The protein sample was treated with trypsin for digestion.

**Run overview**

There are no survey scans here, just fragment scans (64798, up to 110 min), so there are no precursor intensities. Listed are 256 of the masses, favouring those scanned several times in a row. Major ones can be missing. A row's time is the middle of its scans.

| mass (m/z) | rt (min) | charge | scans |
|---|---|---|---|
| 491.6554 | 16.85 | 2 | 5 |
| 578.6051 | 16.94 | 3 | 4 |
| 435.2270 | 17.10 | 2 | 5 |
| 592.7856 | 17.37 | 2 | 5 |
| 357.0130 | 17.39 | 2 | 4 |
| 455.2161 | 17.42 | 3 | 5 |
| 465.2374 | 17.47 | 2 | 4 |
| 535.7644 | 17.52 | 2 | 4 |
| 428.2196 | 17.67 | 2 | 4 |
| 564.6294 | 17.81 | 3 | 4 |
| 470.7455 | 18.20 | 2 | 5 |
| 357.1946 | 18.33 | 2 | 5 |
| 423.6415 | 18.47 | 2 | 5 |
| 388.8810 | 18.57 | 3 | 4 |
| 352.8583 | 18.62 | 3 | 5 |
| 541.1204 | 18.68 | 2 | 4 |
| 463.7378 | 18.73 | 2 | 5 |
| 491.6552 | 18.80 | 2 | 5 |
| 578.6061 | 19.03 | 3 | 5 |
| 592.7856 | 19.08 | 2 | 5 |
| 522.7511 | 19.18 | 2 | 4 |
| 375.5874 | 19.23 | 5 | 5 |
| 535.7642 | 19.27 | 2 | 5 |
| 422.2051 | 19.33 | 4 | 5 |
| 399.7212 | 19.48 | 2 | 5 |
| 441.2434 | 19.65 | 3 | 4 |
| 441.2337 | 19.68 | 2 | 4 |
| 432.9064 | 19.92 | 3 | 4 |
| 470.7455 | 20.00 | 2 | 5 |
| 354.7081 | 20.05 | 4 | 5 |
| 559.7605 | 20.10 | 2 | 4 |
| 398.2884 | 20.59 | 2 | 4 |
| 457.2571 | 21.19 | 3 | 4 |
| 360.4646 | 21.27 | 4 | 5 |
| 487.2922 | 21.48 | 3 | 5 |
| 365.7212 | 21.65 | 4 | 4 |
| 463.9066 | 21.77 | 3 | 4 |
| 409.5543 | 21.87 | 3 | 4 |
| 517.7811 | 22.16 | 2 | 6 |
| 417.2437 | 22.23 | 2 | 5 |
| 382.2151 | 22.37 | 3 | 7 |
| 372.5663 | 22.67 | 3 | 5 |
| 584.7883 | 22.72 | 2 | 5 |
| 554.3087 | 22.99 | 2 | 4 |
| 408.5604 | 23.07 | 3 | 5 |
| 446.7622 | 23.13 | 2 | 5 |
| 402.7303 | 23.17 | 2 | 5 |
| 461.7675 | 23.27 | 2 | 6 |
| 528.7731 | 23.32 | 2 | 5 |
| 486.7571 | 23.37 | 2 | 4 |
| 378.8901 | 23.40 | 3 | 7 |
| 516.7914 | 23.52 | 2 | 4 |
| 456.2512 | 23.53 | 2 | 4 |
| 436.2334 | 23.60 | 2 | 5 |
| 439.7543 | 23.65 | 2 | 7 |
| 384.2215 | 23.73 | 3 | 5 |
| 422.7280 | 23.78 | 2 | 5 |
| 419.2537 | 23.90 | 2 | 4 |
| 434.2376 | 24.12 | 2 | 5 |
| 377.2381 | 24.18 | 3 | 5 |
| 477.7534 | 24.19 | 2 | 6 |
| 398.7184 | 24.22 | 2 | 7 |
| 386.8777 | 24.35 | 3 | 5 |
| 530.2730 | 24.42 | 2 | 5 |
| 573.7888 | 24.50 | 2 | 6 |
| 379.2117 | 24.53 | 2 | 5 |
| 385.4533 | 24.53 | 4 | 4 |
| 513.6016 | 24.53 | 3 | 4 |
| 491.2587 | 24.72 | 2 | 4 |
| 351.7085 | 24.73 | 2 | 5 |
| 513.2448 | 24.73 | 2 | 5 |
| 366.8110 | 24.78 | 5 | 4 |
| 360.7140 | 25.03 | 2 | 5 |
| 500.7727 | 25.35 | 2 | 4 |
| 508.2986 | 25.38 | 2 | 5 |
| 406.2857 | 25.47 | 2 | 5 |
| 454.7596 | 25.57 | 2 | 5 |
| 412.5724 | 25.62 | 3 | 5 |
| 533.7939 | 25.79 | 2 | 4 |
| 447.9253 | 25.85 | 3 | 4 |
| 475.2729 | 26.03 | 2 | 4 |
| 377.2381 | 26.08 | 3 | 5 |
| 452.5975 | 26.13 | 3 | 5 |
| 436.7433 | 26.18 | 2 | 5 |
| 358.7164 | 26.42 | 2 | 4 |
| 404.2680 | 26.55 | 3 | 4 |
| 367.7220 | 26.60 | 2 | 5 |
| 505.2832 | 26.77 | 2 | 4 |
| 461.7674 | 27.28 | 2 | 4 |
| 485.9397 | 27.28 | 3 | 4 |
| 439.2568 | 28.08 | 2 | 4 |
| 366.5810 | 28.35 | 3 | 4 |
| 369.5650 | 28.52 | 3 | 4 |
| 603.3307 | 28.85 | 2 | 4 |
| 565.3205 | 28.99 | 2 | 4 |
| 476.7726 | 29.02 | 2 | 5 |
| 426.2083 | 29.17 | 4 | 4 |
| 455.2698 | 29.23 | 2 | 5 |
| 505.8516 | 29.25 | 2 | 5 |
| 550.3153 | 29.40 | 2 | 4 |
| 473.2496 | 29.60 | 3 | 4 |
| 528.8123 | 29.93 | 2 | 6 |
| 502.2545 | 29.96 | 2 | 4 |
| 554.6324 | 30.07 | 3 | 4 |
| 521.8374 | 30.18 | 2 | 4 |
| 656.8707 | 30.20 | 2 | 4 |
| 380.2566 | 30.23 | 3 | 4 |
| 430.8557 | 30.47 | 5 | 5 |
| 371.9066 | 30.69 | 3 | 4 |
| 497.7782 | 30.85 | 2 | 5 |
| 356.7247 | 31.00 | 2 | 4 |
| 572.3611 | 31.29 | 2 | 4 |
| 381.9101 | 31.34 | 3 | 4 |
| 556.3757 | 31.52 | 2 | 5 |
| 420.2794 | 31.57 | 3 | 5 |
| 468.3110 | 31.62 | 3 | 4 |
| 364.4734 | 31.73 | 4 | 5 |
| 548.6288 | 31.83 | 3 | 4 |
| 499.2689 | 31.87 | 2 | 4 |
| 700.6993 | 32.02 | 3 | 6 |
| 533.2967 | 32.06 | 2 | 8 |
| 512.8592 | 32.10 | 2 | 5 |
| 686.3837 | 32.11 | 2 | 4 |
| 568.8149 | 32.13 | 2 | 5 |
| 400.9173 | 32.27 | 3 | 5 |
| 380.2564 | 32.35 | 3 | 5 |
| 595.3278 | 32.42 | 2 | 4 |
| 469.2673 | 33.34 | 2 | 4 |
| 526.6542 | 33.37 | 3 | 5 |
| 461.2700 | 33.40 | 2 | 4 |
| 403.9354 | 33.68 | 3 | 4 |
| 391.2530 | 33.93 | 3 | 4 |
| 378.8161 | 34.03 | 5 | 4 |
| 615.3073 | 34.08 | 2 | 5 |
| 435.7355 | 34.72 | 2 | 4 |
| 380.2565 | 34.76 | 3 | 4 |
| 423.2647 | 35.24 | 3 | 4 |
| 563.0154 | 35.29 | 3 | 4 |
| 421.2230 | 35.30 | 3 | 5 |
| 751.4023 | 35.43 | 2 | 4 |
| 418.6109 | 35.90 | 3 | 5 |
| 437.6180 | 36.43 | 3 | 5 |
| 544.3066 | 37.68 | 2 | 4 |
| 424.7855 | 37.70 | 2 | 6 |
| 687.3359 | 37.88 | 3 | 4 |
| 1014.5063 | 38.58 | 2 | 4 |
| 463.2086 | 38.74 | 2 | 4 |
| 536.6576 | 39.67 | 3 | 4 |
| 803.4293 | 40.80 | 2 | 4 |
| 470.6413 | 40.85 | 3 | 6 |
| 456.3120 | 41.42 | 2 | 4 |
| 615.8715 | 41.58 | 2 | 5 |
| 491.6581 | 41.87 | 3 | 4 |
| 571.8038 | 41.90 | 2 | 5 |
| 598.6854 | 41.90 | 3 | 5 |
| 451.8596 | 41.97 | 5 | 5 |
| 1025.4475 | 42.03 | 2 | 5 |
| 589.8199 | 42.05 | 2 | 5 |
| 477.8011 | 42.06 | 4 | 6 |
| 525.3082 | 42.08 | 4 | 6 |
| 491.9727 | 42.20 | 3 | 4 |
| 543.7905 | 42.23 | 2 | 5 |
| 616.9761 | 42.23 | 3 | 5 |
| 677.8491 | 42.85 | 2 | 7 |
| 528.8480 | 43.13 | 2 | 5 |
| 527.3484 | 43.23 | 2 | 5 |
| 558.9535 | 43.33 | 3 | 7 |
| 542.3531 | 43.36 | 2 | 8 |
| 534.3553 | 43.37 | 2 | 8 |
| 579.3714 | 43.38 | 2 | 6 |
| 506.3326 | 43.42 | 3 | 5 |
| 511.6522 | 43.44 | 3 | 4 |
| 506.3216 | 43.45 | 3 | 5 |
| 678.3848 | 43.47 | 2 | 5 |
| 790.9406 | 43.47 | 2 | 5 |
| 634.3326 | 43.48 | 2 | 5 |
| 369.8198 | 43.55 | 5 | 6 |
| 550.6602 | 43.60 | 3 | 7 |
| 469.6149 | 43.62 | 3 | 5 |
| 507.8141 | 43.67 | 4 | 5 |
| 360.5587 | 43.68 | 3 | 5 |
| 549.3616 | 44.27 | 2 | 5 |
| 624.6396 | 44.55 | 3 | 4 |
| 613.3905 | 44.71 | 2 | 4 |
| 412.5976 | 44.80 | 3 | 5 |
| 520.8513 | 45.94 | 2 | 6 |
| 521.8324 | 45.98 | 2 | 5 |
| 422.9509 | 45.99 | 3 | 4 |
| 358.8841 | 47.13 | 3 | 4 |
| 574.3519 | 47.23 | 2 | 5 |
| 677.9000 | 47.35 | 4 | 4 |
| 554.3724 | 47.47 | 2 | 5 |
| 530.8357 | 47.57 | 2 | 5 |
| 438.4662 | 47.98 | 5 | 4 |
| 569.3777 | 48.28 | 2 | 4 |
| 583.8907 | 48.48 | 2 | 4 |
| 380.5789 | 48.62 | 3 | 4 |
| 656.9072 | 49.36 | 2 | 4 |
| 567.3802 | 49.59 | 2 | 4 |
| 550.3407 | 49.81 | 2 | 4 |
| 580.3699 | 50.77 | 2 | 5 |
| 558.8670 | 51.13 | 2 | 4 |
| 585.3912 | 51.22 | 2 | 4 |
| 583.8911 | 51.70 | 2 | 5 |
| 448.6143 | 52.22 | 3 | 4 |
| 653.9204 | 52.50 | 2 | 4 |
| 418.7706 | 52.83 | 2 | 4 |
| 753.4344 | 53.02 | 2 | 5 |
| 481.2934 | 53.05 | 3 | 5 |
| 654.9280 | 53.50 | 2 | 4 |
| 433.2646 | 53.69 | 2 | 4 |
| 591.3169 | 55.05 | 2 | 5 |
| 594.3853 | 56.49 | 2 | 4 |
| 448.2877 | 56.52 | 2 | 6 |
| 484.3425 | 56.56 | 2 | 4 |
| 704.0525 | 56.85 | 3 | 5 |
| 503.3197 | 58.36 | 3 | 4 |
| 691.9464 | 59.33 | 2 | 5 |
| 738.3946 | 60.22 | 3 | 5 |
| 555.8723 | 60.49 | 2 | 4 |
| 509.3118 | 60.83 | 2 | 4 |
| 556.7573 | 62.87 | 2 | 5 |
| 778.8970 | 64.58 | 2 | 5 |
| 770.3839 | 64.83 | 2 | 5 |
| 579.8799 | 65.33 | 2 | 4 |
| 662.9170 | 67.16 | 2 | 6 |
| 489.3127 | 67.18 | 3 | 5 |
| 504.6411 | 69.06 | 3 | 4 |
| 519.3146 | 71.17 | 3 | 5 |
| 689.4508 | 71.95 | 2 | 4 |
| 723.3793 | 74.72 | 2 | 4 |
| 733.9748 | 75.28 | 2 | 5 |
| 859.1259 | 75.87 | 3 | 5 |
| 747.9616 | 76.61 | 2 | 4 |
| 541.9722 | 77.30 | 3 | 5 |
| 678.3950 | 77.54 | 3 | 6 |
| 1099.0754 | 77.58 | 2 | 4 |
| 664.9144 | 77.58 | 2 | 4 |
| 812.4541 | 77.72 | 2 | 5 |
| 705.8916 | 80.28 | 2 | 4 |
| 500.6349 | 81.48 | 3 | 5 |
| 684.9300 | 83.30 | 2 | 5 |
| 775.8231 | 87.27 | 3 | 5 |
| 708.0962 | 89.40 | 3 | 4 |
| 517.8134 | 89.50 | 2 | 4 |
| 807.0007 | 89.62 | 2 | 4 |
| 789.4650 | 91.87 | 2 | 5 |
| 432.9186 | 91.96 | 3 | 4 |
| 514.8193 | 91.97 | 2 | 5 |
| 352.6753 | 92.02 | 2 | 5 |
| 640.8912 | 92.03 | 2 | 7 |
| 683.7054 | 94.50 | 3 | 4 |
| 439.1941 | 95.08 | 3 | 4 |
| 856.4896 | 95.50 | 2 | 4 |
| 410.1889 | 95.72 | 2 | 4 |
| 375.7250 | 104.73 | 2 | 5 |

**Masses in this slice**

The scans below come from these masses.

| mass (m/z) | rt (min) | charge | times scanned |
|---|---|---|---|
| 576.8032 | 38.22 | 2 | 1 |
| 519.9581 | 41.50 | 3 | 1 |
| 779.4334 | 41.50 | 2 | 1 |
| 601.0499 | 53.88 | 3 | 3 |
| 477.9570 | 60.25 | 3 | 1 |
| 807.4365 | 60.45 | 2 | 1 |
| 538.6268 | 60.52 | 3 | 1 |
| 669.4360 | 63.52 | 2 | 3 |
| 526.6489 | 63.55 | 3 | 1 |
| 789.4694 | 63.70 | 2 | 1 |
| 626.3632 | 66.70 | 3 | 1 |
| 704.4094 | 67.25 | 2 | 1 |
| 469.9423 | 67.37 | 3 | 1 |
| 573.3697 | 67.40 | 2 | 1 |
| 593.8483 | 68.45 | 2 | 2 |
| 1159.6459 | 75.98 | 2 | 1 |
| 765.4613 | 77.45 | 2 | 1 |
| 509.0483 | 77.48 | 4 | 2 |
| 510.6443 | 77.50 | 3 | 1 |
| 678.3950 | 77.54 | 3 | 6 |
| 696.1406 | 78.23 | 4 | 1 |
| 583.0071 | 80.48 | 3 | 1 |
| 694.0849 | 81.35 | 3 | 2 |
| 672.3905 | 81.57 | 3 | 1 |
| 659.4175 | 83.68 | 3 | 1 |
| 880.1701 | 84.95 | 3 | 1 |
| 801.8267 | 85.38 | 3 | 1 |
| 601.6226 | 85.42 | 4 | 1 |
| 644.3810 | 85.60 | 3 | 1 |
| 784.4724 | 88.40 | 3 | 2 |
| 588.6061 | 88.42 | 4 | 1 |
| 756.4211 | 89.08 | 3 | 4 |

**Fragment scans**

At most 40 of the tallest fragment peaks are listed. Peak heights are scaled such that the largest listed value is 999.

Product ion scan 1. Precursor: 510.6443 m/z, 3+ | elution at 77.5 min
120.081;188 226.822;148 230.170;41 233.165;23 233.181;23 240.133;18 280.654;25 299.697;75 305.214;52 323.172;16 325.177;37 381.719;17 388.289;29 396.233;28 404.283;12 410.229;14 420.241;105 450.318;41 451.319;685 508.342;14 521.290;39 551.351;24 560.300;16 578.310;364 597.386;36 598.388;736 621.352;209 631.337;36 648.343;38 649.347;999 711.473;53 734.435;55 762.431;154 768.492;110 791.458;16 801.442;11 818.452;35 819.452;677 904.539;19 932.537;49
Fragment assignments: 451.319: y1; 598.388: y2; 299.697: y2++; 711.473: y3; 768.492: y4; 420.241: b1; 521.290: b2; 578.310: b3; 649.347: b4; 762.431: b5; 819.452: b6; 932.537: b7; 560.300: b3-H2O; 631.337: b4-H2O; 801.442: b6-H2O; 621.352: a4; 734.435: a5; 791.458: a6; 904.539: a7; 120.081: imm(F); 305.214: intact tag
Proposed sequence: (tmtpro)-DTGALGLFK(tmtpro)
Assignment confidence: 99%

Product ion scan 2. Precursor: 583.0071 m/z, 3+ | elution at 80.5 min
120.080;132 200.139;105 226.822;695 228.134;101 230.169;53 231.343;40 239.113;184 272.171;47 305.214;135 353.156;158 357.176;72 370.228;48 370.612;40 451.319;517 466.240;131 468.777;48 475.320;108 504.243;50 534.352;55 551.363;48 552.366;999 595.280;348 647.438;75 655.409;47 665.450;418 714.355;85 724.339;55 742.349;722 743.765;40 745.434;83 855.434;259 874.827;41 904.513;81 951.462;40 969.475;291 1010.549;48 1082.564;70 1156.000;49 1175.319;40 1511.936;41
Fragment assignments: 451.319: y1; 552.366: y2; 665.450: y3; 239.113: b2; 353.156: b3; 466.240: b4; 595.280: b5; 742.349: b6; 855.434: b7; 969.475: b8; 1082.564: b9; 534.352: y2-H2O; 647.438: y3-H2O; 724.339: b6-H2O; 951.462: b8-H2O; 714.355: a6; 200.139: NL-CO internal; 228.134: NL internal; 357.176: NLE internal; 504.243: NLEF internal; 120.080: imm(F); 305.214: intact tag
Proposed sequence: THNLEFINILTK(tmtpro)
Assignment confidence: 99%

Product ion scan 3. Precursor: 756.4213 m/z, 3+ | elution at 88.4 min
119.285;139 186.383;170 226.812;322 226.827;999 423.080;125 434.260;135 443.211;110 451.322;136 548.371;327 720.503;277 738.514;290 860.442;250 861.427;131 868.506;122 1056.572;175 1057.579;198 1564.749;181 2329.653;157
Fragment assignments: -
Proposed sequence: no confident match

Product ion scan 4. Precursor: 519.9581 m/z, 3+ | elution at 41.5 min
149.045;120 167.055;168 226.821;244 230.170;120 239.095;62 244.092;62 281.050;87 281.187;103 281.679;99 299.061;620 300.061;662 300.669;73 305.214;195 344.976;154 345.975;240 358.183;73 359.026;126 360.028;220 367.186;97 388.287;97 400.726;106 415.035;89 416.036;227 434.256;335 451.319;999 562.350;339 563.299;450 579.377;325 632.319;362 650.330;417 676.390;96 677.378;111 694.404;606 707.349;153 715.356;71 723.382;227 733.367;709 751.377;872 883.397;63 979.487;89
Fragment assignments: 451.319: y1; 579.377: y2; 694.404: y3; 434.256: b1; 563.299: b2; 650.330: b3; 751.377: b4; 979.487: b6; 562.350: y2-NH3; 281.679: y2-NH3++; 676.390: y3-H2O; 677.378: y3-NH3; 632.319: b3-H2O; 733.367: b4-H2O; 723.382: a4; 244.092: DQ internal; 305.214: intact tag
Proposed sequence: (tmtpro)-EESTIDQK(tmtpro)
Assignment confidence: 99%

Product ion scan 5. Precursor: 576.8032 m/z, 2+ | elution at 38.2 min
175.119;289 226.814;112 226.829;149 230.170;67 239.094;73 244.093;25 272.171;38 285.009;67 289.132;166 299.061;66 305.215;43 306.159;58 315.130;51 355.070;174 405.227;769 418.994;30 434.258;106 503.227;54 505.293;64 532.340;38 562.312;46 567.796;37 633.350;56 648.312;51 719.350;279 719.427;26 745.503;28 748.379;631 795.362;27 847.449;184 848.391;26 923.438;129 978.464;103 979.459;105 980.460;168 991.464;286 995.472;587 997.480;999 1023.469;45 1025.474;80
Fragment assignments: 175.119: y1; 306.159: y2; 405.227: y3; 648.312: y6; 719.350: y7; 434.258: b1; 505.293: b2; 562.312: b3; 633.350: b4; 748.379: b5; 847.449: b6; 289.132: y2-NH3; 503.227: y4-NH3; 567.796: precursor-H2O++; 244.093: GAD internal; 315.130: AGAD internal; 305.215: intact tag
Proposed sequence: (tmtpro)-EAGADVMR
Assignment confidence: 99%

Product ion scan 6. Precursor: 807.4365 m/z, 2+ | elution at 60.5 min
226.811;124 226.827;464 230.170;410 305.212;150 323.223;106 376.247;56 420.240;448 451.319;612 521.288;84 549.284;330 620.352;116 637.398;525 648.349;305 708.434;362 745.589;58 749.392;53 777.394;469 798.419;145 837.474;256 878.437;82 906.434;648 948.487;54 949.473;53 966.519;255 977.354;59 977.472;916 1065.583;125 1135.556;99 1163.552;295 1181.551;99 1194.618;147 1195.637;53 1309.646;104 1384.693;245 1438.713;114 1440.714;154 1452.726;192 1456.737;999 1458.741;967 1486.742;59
Fragment assignments: 451.319: y1; 637.398: y2; 708.434: y3; 837.474: y4; 966.519: y5; 1065.583: y6; 420.240: b1; 549.284: b2; 648.349: b3; 777.394: b4; 906.434: b5; 977.472: b6; 1163.552: b7; 521.288: a2; 620.352: a3; 878.437: a5; 949.473: a6; 1135.556: a7; 305.212: intact tag
Proposed sequence: (tmtpro)-DEVEEAWK(tmtpro)
Assignment confidence: 99%

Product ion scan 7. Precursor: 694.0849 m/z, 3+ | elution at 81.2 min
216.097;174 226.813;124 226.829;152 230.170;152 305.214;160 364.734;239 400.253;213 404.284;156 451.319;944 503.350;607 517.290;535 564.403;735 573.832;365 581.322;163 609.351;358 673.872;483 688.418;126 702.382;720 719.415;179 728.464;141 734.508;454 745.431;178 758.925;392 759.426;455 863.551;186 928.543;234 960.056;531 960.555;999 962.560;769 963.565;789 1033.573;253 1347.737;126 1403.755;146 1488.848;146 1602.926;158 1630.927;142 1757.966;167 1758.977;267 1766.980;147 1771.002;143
Fragment assignments: 451.319: y1; 564.403: y2; 734.508: y4; 673.872: b9++; 1403.755: b10; 702.382: b10++; 758.925: b11++; 305.214: intact tag; 759.426: b11++ 13C
Proposed sequence: (tmtpro)-QLRD(-h2o)AEALYGLLK(tmtpro)
Assignment confidence: 25%
Lower-ranked matches: (tmtpro)-QLRDAE(-h2o)ALYGLLK(tmtpro) [10%]; something unlisted [65%]
The site of the modification is ambiguous.

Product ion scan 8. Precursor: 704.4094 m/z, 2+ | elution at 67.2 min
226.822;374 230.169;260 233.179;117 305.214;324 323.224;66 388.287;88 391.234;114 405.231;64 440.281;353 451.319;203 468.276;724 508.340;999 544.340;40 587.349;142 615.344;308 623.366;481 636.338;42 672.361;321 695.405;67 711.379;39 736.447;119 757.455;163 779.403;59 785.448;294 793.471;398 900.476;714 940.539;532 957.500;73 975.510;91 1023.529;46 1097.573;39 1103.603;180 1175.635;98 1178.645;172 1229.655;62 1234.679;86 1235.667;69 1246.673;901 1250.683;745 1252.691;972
Fragment assignments: 451.319: y1; 508.340: y2; 623.366: y3; 736.447: y4; 793.471: y5; 940.539: y6; 468.276: b1; 615.344: b2; 672.361: b3; 785.448: b4; 900.476: b5; 957.500: b6; 440.281: a1; 587.349: a2; 757.455: a4; 695.405: precursor-H2O++; 305.214: intact tag
Proposed sequence: (tmtpro)-YFGIDGK(tmtpro)
Assignment confidence: 90%
Lower-ranked matches: (tmtpro)-YFGLDGK(tmtpro) [5%]
These differ only by I and L, which have the same mass.

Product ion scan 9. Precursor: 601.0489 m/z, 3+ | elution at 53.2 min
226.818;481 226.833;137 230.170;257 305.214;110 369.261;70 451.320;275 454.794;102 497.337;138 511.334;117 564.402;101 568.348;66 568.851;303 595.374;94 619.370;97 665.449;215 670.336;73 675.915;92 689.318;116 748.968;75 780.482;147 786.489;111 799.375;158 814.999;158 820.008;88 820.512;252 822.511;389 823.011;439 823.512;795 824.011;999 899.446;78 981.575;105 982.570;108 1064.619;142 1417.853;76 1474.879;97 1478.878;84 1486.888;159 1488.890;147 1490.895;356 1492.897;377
Fragment assignments: 451.320: y1; 564.402: y2; 665.449: y3; 780.482: y4; 1064.619: y7; 369.261: b1++; 454.794: b3++; 511.334: b4++; 568.851: b5++; 619.370: b6++; 675.915: b7++; 595.374: precursor-NH3+++; 305.214: intact tag
Proposed sequence: (tmtpro)-K(tmtpro)NGIDTLK(tmtpro)
Assignment confidence: 99%

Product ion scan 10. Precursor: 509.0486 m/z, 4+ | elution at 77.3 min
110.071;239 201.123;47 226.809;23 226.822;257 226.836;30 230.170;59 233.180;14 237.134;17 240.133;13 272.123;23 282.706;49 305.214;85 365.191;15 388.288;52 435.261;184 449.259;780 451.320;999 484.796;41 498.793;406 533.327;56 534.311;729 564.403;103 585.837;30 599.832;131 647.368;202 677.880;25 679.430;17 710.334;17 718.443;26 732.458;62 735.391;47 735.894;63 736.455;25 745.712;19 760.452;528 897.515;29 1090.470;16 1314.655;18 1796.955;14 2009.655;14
Fragment assignments: 451.320: y1; 564.403: y2; 282.706: y2++; 679.430: y3; 736.455: y4; 533.327: b2; 647.368: b3; 760.452: b4; 897.515: b5; 449.259: b5++; 498.793: b6++; 534.311: b7++; 599.832: b8++; 677.880: b10++; 735.391: b11++; 718.443: y4-H2O; 732.458: a4; 237.134: HV internal; 272.123: VGD internal; 365.191: NLH internal; 110.071: imm(H); 305.214: intact tag; 735.894: b11++ 13C
Proposed sequence: (tmtpro)-LDNLHVAMVGDLK(tmtpro)
Assignment confidence: 99%

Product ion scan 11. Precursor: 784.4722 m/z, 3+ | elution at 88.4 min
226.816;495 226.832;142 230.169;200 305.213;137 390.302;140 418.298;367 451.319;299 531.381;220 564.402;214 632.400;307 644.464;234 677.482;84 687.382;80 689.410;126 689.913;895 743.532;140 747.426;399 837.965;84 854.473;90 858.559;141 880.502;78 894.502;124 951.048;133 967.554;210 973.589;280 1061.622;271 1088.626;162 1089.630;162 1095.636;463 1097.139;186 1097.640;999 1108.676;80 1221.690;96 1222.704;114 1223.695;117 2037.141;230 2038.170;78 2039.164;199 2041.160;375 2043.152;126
Fragment assignments: 451.319: y1; 564.402: y2; 677.482: y3; 632.400: y8++; 689.913: y9++; 747.426: y10++; 854.473: y12++; 967.554: y14++; 418.298: b1; 531.381: b2; 644.464: b3; 743.532: b4; 858.559: b5; 973.589: b6; 687.382: b9++; 837.965: b12++; 894.502: b13++; 951.048: b14++; 390.302: a1; 305.213: intact tag
Proposed sequence: (tmtpro)-ILLVDDDRELTSLLK(tmtpro)
Assignment confidence: 99%

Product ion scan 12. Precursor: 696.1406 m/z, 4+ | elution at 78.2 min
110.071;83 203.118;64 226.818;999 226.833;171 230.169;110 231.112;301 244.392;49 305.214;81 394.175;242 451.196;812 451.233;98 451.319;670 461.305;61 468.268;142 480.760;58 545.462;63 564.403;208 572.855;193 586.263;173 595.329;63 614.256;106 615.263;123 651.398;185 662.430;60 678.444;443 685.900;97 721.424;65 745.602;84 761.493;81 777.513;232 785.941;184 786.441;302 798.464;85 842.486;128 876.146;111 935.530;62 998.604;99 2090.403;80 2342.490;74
Fragment assignments: 451.319: y1; 651.398: y3; 798.464: y4; 935.530: y5; 468.268: y5++; 572.855: b4++; 685.900: b6++; 721.424: b7++; 785.941: b8++; 842.486: b9++; 110.071: imm(H); 305.214: intact tag; 786.441: b8++ 13C
Proposed sequence: (tmtpro)-K(tmtpro)PYFPEAELYHFAEK(tmtpro)
Assignment confidence: 99%

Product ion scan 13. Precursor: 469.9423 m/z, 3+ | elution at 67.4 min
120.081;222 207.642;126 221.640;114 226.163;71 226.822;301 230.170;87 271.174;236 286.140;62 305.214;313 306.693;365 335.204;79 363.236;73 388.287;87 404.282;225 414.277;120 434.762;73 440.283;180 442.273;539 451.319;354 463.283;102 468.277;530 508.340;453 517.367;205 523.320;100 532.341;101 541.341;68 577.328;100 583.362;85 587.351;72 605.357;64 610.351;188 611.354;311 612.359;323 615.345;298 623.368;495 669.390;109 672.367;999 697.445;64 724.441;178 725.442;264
The same neutral mass as scan 8, in a different charge state and at about the same time. Shared peaks include that scan's b1, b2, b3, y1, y2 and y3.
Fragment assignments: 451.319: y1; 226.163: y1++; 508.340: y2; 623.368: y3; 468.277: b1; 615.345: b2; 672.367: b3; 605.357: y3-H2O; 440.283: a1; 587.351: a2; 286.140: GID internal; 120.081: imm(F); 305.214: intact tag
Proposed sequence: (tmtpro)-YFGIDGK(tmtpro)
Assignment confidence: 90%
Lower-ranked matches: (tmtpro)-YFGLDGK(tmtpro) [5%]
These differ only by I and L, which have the same mass.

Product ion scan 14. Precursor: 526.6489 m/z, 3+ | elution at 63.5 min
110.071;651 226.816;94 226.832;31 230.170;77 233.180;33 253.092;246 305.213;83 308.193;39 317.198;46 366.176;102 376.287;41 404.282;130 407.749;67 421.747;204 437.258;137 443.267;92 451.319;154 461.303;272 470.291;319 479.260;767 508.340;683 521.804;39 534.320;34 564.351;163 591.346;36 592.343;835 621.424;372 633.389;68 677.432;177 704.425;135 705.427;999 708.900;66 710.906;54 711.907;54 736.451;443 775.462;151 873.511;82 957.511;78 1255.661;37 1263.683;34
Fragment assignments: 451.319: y1; 508.340: y2; 621.424: y3; 736.451: y4; 873.511: y5; 437.258: y5++; 404.282: b1; 461.303: b2; 592.343: b3; 705.427: b4; 421.747: b5++; 957.511: b6; 479.260: b6++; 376.287: a1; 564.351: a3; 677.432: a4; 253.092: HD internal; 366.176: LHD internal; 110.071: imm(H); 305.213: intact tag
Proposed sequence: (tmtpro)-VGMLHDIGK(tmtpro)
Assignment confidence: 99%

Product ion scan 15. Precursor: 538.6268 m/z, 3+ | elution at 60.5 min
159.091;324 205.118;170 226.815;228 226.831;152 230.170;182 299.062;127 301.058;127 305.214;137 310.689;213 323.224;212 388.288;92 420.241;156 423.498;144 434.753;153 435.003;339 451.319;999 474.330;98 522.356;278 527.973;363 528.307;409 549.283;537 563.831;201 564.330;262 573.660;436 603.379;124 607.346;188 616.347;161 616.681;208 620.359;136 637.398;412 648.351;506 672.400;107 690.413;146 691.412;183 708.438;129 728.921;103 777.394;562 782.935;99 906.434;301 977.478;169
The same neutral mass as scan 6, at another charge and at about the same time. Shared peaks include scan 6's b2, b3, b4, b5, b6, y1, y2 and y3.
Fragment assignments: 451.319: y1; 637.398: y2; 708.438: y3; 420.241: b1; 549.283: b2; 648.351: b3; 777.394: b4; 906.434: b5; 977.478: b6; 310.689: y2-NH3++; 691.412: y3-NH3; 620.359: a3; 159.091: imm(W); 305.214: intact tag
Proposed sequence: (tmtpro)-DEVEEAWK(tmtpro)
Assignment confidence: 99%

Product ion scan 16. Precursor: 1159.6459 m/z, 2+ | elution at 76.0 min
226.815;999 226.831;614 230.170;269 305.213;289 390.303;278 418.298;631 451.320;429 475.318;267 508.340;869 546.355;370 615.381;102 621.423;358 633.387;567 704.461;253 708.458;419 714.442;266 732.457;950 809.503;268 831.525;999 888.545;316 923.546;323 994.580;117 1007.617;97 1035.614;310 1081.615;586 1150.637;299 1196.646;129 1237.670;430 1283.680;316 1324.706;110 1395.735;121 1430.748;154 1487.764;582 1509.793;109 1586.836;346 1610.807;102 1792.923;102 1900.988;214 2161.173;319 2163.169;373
Fragment assignments: 451.320: y1; 508.340: y2; 621.423: y3; 708.458: y4; 809.503: y5; 923.546: y6; 994.580: y7; 1081.615: y8; 1196.646: y9; 1283.680: y10; 1430.748: y11; 1487.764: y12; 1586.836: y13; 1900.988: y17; 418.298: b1; 475.318: b2; 546.355: b3; 633.387: b4; 732.457: b5; 831.525: b6; 888.545: b7; 1035.614: b8; 1237.670: b10; 1324.706: b11; 1395.735: b12; 1509.793: b13; 615.381: b4-H2O; 714.442: b5-H2O; 1792.923: b16-H2O; 390.303: a1; 704.461: a5; 1007.617: a8; 1150.637: precursor-H2O++; 305.213: intact tag
Proposed sequence: (tmtpro)-LGASVVGFSDSANTSLGK(tmtpro)
Assignment confidence: 99%

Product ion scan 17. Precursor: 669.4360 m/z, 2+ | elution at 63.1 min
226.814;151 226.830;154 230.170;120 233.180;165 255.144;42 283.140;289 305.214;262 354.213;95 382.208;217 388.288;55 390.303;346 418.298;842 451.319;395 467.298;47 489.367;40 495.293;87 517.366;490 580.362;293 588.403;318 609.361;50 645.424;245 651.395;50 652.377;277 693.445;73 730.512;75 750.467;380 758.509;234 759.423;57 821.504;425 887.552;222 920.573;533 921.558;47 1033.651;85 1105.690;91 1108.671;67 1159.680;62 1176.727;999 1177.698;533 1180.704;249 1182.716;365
Fragment assignments: 451.319: y1; 580.362: y2; 693.445: y3; 750.467: y4; 821.504: y5; 920.573: y6; 418.298: b1; 517.366: b2; 588.403: b3; 645.424: b4; 758.509: b5; 887.552: b6; 390.303: a1; 489.367: a2; 730.512: a5; 305.214: intact tag
Proposed sequence: (tmtpro)-IVAGIEK(tmtpro)
Assignment confidence: 45%
Lower-ranked matches: (tmtpro)-IVAGLEK(tmtpro) [25%]; (tmtpro)-LVAGLEK(tmtpro) [25%]
These differ only by I and L, which have the same mass.

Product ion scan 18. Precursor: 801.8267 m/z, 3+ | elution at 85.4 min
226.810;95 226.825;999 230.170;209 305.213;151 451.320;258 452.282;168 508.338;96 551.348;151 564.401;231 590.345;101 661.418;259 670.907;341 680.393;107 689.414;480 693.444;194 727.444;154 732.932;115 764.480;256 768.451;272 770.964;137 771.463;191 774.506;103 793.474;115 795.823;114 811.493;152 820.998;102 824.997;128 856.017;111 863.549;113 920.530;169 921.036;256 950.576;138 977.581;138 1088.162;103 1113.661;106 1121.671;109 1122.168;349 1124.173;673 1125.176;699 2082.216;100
Fragment assignments: 451.320: y1; 564.401: y2; 693.444: y3; 764.480: y4; 863.549: y5; 950.576: y6; 452.282: b1; 551.348: b2; 680.393: b3; 793.474: b4; 670.907: b6++; 727.444: b7++; 770.964: b8++; 856.017: b10++; 920.530: b11++; 811.493: b9-H2O++; 795.823: precursor-H2O+++; 661.418: IK(tmtpro)D internal; 774.506: VEIK(tmtpro) internal; 305.213: intact tag; 771.463: b8++ 13C; 921.036: b11++ 13C
Proposed sequence: (tmtpro)-FVEIK(tmtpro)DLSVAELK(tmtpro)
Assignment confidence: 99%

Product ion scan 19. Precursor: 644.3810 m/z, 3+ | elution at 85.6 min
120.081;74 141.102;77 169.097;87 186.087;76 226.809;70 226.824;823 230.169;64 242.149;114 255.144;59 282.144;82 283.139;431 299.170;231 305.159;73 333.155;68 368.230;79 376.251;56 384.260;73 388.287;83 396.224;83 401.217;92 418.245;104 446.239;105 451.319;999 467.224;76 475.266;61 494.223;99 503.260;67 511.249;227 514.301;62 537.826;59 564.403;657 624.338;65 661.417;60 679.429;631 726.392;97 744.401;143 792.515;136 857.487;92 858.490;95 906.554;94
Fragment assignments: 451.319: y1; 564.403: y2; 679.429: y3; 792.515: y4; 906.554: y5; 537.826: y7++; 242.149: b2; 299.170: b3; 744.401: b8; 857.487: b9; 661.417: y3-H2O; 282.144: b3-NH3; 726.392: b8-H2O; 141.102: PA-CO internal; 169.097: PA internal; 186.087: QG internal; 283.139: PAN internal; 333.155: GAGF internal; 396.224: IPAN internal; 511.249: PANLD internal; 624.338: PANLDL internal; 120.081: imm(F); 858.490: b9 13C
Proposed sequence: IQGIGAGFIPANLDLK(tmtpro)
Assignment confidence: 99%

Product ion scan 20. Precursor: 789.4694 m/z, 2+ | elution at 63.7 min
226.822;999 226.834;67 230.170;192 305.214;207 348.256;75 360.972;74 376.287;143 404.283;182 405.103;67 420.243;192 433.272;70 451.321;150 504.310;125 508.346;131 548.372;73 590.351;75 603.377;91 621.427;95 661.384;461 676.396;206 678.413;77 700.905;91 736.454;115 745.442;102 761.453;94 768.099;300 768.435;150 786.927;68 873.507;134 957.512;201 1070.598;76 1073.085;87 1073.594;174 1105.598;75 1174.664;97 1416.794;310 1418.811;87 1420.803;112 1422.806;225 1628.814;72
Same neutral mass as scan 14, at another charge and at about the same time. Shared peaks include scan 14's b1, b6, y1, y2, y3, y4 and y5.
Fragment assignments: 451.321: y1; 508.346: y2; 621.427: y3; 736.454: y4; 873.507: y5; 1174.664: y8; 404.283: b1; 957.512: b6; 1070.598: b7; 376.287: a1; 305.214: intact tag
Proposed sequence: (tmtpro)-VGMLHDIGK(tmtpro)
Assignment confidence: 99%

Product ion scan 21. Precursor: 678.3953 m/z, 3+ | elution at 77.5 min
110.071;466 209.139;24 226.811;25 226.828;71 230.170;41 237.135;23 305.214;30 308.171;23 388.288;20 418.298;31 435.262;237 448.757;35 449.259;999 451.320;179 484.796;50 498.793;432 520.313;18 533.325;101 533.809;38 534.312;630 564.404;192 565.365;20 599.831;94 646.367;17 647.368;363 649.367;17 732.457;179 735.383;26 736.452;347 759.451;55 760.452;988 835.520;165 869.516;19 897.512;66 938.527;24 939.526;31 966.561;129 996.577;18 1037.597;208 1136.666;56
Same neutral mass as scan 10, at another charge and at about the same time. The peaks in common include scan 10's b5++, b6++, b7++, b8++, b11++, y1, y2 and y4.
Fragment assignments: 451.320: y1; 564.404: y2; 736.452: y4; 835.520: y5; 966.561: y6; 1037.597: y7; 1136.666: y8; 418.298: b1; 533.325: b2; 647.368: b3; 760.452: b4; 897.512: b5; 449.259: b5++; 996.577: b6; 498.793: b6++; 534.312: b7++; 599.831: b8++; 649.367: b9++; 735.383: b11++; 732.457: a4; 869.516: a5; 209.139: HV-CO internal; 237.135: HV internal; 308.171: HVA internal; 110.071: imm(H); 305.214: intact tag
Proposed sequence: (tmtpro)-LDNLHVAMVGDLK(tmtpro)
Assignment confidence: 99%

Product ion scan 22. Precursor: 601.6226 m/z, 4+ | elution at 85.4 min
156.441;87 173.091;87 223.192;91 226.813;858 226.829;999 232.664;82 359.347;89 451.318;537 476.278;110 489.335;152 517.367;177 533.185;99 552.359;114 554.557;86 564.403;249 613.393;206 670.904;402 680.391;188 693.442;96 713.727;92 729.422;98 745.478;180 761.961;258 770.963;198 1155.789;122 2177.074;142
Same neutral mass as scan 18, at another charge and at about the same time. Shared peaks include scan 18's b3, b6++, b8++, y1, y2 and y3.
Fragment assignments: 451.318: y1; 564.403: y2; 693.442: y3; 680.391: b3; 613.393: b5++; 670.904: b6++; 770.963: b8++; 761.961: b8-H2O++
Proposed sequence: (tmtpro)-FVEIK(tmtpro)DLSVAELK(tmtpro)
Assignment confidence: 99%

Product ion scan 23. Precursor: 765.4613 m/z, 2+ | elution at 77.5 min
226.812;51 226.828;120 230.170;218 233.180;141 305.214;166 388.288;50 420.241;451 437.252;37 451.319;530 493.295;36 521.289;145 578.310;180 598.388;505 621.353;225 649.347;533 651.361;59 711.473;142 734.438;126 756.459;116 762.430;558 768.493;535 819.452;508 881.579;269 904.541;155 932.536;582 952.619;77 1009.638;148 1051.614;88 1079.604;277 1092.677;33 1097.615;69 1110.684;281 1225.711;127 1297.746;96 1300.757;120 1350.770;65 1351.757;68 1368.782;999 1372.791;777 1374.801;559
The same neutral mass as scan 1, at another charge and at about the same time. The peaks in common include scan 1's b4, b5, b6, b7, y1, y2, y3 and y4.
Fragment assignments: 451.319: y1; 598.388: y2; 711.473: y3; 768.493: y4; 881.579: y5; 952.619: y6; 1009.638: y7; 1110.684: y8; 420.241: b1; 521.289: b2; 578.310: b3; 649.347: b4; 762.430: b5; 819.452: b6; 932.536: b7; 1079.604: b8; 1092.677: y8-H2O; 493.295: a2; 621.353: a4; 734.438: a5; 904.541: a7; 1051.614: a8; 756.459: precursor-H2O++; 305.214: intact tag
Proposed sequence: (tmtpro)-DTGALGLFK(tmtpro)
Assignment confidence: 99%

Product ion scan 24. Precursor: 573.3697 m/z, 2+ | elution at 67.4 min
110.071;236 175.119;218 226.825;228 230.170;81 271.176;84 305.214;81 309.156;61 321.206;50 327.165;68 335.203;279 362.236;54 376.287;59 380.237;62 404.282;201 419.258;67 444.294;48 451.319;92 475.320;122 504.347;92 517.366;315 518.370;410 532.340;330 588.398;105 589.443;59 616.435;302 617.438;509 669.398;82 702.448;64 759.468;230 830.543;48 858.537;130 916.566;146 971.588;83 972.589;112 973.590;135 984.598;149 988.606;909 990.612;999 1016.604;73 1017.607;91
Fragment assignments: 175.119: y1; 444.294: y4; 362.236: b1; 475.320: b2; 588.398: b3; 702.448: b4; 759.468: b5; 858.537: b6; 271.176: y2-NH3; 830.543: a6; 305.214: intact tag
Proposed sequence: (tmtpro)-GLINGVLR
Assignment confidence: 90%

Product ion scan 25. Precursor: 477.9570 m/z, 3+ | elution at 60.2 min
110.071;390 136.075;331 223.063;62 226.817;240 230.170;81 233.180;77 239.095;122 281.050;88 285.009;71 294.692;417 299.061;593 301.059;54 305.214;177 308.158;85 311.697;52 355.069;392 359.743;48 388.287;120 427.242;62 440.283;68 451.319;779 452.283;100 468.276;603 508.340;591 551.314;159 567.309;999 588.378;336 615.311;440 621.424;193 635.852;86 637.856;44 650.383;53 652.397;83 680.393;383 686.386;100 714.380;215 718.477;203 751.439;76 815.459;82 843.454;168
Fragment assignments: 451.319: y1; 508.340: y2; 621.424: y3; 718.477: y4; 359.743: y4++; 468.276: b1; 615.311: b2; 714.380: b3; 551.314: b2-CH4SO; 650.383: b3-CH4SO; 440.283: a1; 686.386: a3; 136.075: imm(Y); 305.214: intact tag
Proposed sequence: (tmtpro)-YM(ox)VPIGK(tmtpro)
Assignment confidence: 99%

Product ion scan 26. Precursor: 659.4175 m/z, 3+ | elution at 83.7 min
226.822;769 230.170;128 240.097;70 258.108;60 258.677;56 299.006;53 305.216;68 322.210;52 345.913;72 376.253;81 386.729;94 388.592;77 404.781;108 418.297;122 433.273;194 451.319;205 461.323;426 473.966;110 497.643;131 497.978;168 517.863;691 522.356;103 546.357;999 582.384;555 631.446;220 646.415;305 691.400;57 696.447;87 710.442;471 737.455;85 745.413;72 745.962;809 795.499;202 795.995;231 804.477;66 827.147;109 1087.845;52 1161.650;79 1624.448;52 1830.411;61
Fragment assignments: 376.253: b1; 404.781: b2++; 461.323: b3++; 517.863: b4++; 582.384: b5++; 646.415: b6++; 710.442: b7++; 745.962: b8++; 795.499: b9++; 737.455: b8-NH3++; 240.097: EQ-H2O internal; 258.108: EQ internal; 305.216: intact tag; 795.995: b9++ 13C
Proposed sequence: (tmtpro)-AK(tmtpro)LIEQQAVIAAL
Assignment confidence: 99%

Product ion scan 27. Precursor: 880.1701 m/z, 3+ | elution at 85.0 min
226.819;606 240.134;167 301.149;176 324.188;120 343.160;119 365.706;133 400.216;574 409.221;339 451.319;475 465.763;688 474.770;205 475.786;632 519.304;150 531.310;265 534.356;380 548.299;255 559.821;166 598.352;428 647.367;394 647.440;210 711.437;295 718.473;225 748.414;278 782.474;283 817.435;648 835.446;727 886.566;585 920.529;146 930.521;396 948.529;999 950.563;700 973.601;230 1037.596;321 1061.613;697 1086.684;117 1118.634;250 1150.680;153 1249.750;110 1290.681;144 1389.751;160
Fragment assignments: 451.319: y1; 598.352: y2; 711.437: y3; 782.474: y4; 950.563: y6; 475.786: y6++; 1037.596: y7; 519.304: y7++; 1150.680: y8; 1249.750: y9; 548.299: b2; 647.367: b3; 748.414: b4; 835.446: b5; 948.529: b6; 1061.613: b7; 1118.634: b8; 1290.681: b10; 1389.751: b11; 534.356: y2-CH4SO; 647.440: y3-CH4SO; 718.473: y4-CH4SO; 886.566: y6-CH4SO; 973.601: y7-CH4SO; 1086.684: y8-CH4SO; 817.435: b5-H2O; 930.521: b6-H2O; 920.529: a6; 240.134: PAA internal; 343.160: IGN(deam)G internal
Proposed sequence: (tmtpro)-ENVTSIIGN(deam)GVVLSPAALM(ox)K(tmtpro)
Assignment confidence: 95%

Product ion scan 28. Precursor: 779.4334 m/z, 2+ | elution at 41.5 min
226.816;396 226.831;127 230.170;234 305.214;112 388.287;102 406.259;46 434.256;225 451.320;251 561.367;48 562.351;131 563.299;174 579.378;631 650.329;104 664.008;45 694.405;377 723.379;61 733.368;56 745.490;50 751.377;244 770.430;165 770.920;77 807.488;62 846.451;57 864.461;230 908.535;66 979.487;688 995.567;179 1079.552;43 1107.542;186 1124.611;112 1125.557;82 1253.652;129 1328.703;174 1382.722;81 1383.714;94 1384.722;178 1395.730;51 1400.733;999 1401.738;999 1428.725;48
Same neutral mass as scan 4, in a different charge state and at about the same time. The peaks in common include scan 4's b1, b2, b3, b4, b6, y1, y2 and y3.
Fragment assignments: 451.320: y1; 579.378: y2; 694.405: y3; 807.488: y4; 908.535: y5; 995.567: y6; 1124.611: y7; 434.256: b1; 563.299: b2; 650.329: b3; 751.377: b4; 864.461: b5; 979.487: b6; 1107.542: b7; 561.367: y2-H2O; 562.351: y2-NH3; 733.368: b4-H2O; 846.451: b5-H2O; 406.259: a1; 723.379: a4; 1079.552: a7; 770.430: precursor-H2O++; 770.920: precursor-NH3++; 305.214: intact tag
Proposed sequence: (tmtpro)-EESTIDQK(tmtpro)
Assignment confidence: 99%

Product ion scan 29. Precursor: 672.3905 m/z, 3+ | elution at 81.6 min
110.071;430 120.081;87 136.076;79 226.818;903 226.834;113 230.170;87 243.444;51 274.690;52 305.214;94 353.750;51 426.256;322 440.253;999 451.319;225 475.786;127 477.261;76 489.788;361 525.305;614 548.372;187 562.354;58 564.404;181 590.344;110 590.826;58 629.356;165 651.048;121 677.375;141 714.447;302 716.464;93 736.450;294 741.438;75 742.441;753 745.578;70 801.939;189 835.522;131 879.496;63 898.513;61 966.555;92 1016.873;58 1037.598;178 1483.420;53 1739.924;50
Against scan 21, the neutral mass is about 18.01 Da lighter. Shared peaks include that scan's y1, y2, y4, y5, y6 and y7. Shifted by that mass, divided by the ion's charge: that scan's b3 to 629.356, b4 to 742.441, b5 to 879.496, b5++ to 440.253, b6++ to 489.788.
Fragment assignments: 451.319: y1; 564.404: y2; 736.450: y4; 835.522: y5; 966.555: y6; 1037.598: y7; 629.356: b3; 742.441: b4; 879.496: b5; 440.253: b5++; 489.788: b6++; 525.305: b7++; 590.826: b8++; 714.447: a4; 110.071: imm(H); 305.214: intact tag
Proposed sequence: (tmtpro)-LD(-h2o)NLHVAMVGDLK(tmtpro)
Assignment confidence: 85%
Lower-ranked matches: something unlisted [15%]

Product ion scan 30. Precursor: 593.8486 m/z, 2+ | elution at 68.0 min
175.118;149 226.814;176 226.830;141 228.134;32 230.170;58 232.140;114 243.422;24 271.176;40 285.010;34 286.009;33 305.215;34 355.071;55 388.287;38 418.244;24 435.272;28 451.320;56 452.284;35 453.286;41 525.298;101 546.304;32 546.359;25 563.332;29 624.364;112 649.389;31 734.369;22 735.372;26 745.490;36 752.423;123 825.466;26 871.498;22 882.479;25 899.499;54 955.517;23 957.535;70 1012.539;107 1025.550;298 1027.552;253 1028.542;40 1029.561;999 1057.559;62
Fragment assignments: 175.118: y1; 435.272: y3; 563.332: y4; 825.466: y6; 525.298: b2; 624.364: b3; 752.423: b4; 899.499: b5; 271.176: y2-NH3; 418.244: y3-NH3; 546.304: y4-NH3; 882.479: b5-NH3; 871.498: a5; 305.215: intact tag
Proposed sequence: (tmtpro)-GYVQFLR
Assignment confidence: 99%

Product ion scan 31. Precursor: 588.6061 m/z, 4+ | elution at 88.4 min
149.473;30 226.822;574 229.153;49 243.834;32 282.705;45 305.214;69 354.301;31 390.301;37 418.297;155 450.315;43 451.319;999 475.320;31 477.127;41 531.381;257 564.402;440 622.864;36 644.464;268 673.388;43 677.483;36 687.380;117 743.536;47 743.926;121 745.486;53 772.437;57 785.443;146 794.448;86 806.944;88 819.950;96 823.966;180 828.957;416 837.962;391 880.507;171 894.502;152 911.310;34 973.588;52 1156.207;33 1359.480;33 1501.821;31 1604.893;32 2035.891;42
Same neutral mass as scan 11, at another charge and at about the same time. Shared peaks include that scan's b4, b6, b9++, b12++, b13++, y1, y2 and y3.
Fragment assignments: 451.319: y1; 564.402: y2; 282.705: y2++; 677.483: y3; 418.297: b1; 531.381: b2; 644.464: b3; 743.536: b4; 973.588: b6; 622.864: b8++; 687.380: b9++; 743.926: b10++; 794.448: b11++; 837.962: b12++; 894.502: b13++; 785.443: b11-H2O++; 828.957: b12-H2O++; 390.301: a1; 305.214: intact tag
Proposed sequence: (tmtpro)-ILLVDDDRELTSLLK(tmtpro)
Assignment confidence: 99%

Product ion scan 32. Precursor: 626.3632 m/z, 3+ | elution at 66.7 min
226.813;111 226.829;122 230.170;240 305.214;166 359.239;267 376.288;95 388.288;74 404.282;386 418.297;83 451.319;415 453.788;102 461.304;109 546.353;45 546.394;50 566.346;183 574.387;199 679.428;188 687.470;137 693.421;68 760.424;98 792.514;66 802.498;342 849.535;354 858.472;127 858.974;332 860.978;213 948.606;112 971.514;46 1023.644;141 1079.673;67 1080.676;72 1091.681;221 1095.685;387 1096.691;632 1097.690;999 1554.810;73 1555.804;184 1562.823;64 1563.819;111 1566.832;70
Fragment assignments: 359.239: y3; 453.788: y5++; 418.297: b1; 546.353: b2; 693.421: b3; 971.514: b5; 305.214: intact tag
Proposed sequence: (tmtpro)-LQFYDK(tmtpro)DALR
Assignment confidence: 90%

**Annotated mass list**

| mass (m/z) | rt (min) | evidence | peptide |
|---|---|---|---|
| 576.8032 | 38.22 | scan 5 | (tmtpro)-EAGADVMR |
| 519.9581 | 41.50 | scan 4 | (tmtpro)-EESTIDQK(tmtpro) |
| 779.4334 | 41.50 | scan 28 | (tmtpro)-EESTIDQK(tmtpro) |
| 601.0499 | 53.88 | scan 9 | (tmtpro)-K(tmtpro)NGIDTLK(tmtpro) |
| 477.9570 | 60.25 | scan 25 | (tmtpro)-YM(ox)VPIGK(tmtpro) |
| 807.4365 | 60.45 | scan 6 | (tmtpro)-DEVEEAWK(tmtpro) |
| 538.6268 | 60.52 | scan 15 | (tmtpro)-DEVEEAWK(tmtpro) |
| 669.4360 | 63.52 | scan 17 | (tmtpro)-IVAGIEK(tmtpro) (I or L uncertain) |
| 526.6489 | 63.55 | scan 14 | (tmtpro)-VGMLHDIGK(tmtpro) |
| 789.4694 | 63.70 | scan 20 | (tmtpro)-VGMLHDIGK(tmtpro) |
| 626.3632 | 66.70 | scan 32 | (tmtpro)-LQFYDK(tmtpro)DALR |
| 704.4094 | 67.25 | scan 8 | (tmtpro)-YFGIDGK(tmtpro) |
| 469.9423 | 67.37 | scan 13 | (tmtpro)-YFGIDGK(tmtpro) |
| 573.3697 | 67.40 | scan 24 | (tmtpro)-GLINGVLR |
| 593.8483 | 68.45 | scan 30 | (tmtpro)-GYVQFLR |
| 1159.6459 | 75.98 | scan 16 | (tmtpro)-LGASVVGFSDSANTSLGK(tmtpro) |
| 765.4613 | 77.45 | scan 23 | (tmtpro)-DTGALGLFK(tmtpro) |
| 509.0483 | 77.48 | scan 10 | (tmtpro)-LDNLHVAMVGDLK(tmtpro) |
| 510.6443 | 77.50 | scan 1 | (tmtpro)-DTGALGLFK(tmtpro) |
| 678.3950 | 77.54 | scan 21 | (tmtpro)-LDNLHVAMVGDLK(tmtpro) |
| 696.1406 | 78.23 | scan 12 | (tmtpro)-K(tmtpro)PYFPEAELYHFAEK(tmtpro) |
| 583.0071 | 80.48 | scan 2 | THNLEFINILTK(tmtpro) |
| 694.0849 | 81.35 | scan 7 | (tmtpro)-QLRD(-h2o)AEALYGLLK(tmtpro) (only a guess) |
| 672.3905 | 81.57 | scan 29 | (tmtpro)-LD(-h2o)NLHVAMVGDLK(tmtpro) |
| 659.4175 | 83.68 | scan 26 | (tmtpro)-AK(tmtpro)LIEQQAVIAAL |
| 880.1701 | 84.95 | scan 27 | (tmtpro)-ENVTSIIGN(deam)GVVLSPAALM(ox)K(tmtpro) |
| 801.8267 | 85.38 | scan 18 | (tmtpro)-FVEIK(tmtpro)DLSVAELK(tmtpro) |
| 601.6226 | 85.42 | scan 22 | (tmtpro)-FVEIK(tmtpro)DLSVAELK(tmtpro) |
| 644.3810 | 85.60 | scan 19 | IQGIGAGFIPANLDLK(tmtpro) |
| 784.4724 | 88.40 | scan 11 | (tmtpro)-ILLVDDDRELTSLLK(tmtpro) |
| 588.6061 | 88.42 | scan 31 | (tmtpro)-ILLVDDDRELTSLLK(tmtpro) |
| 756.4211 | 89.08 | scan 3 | unlabelled |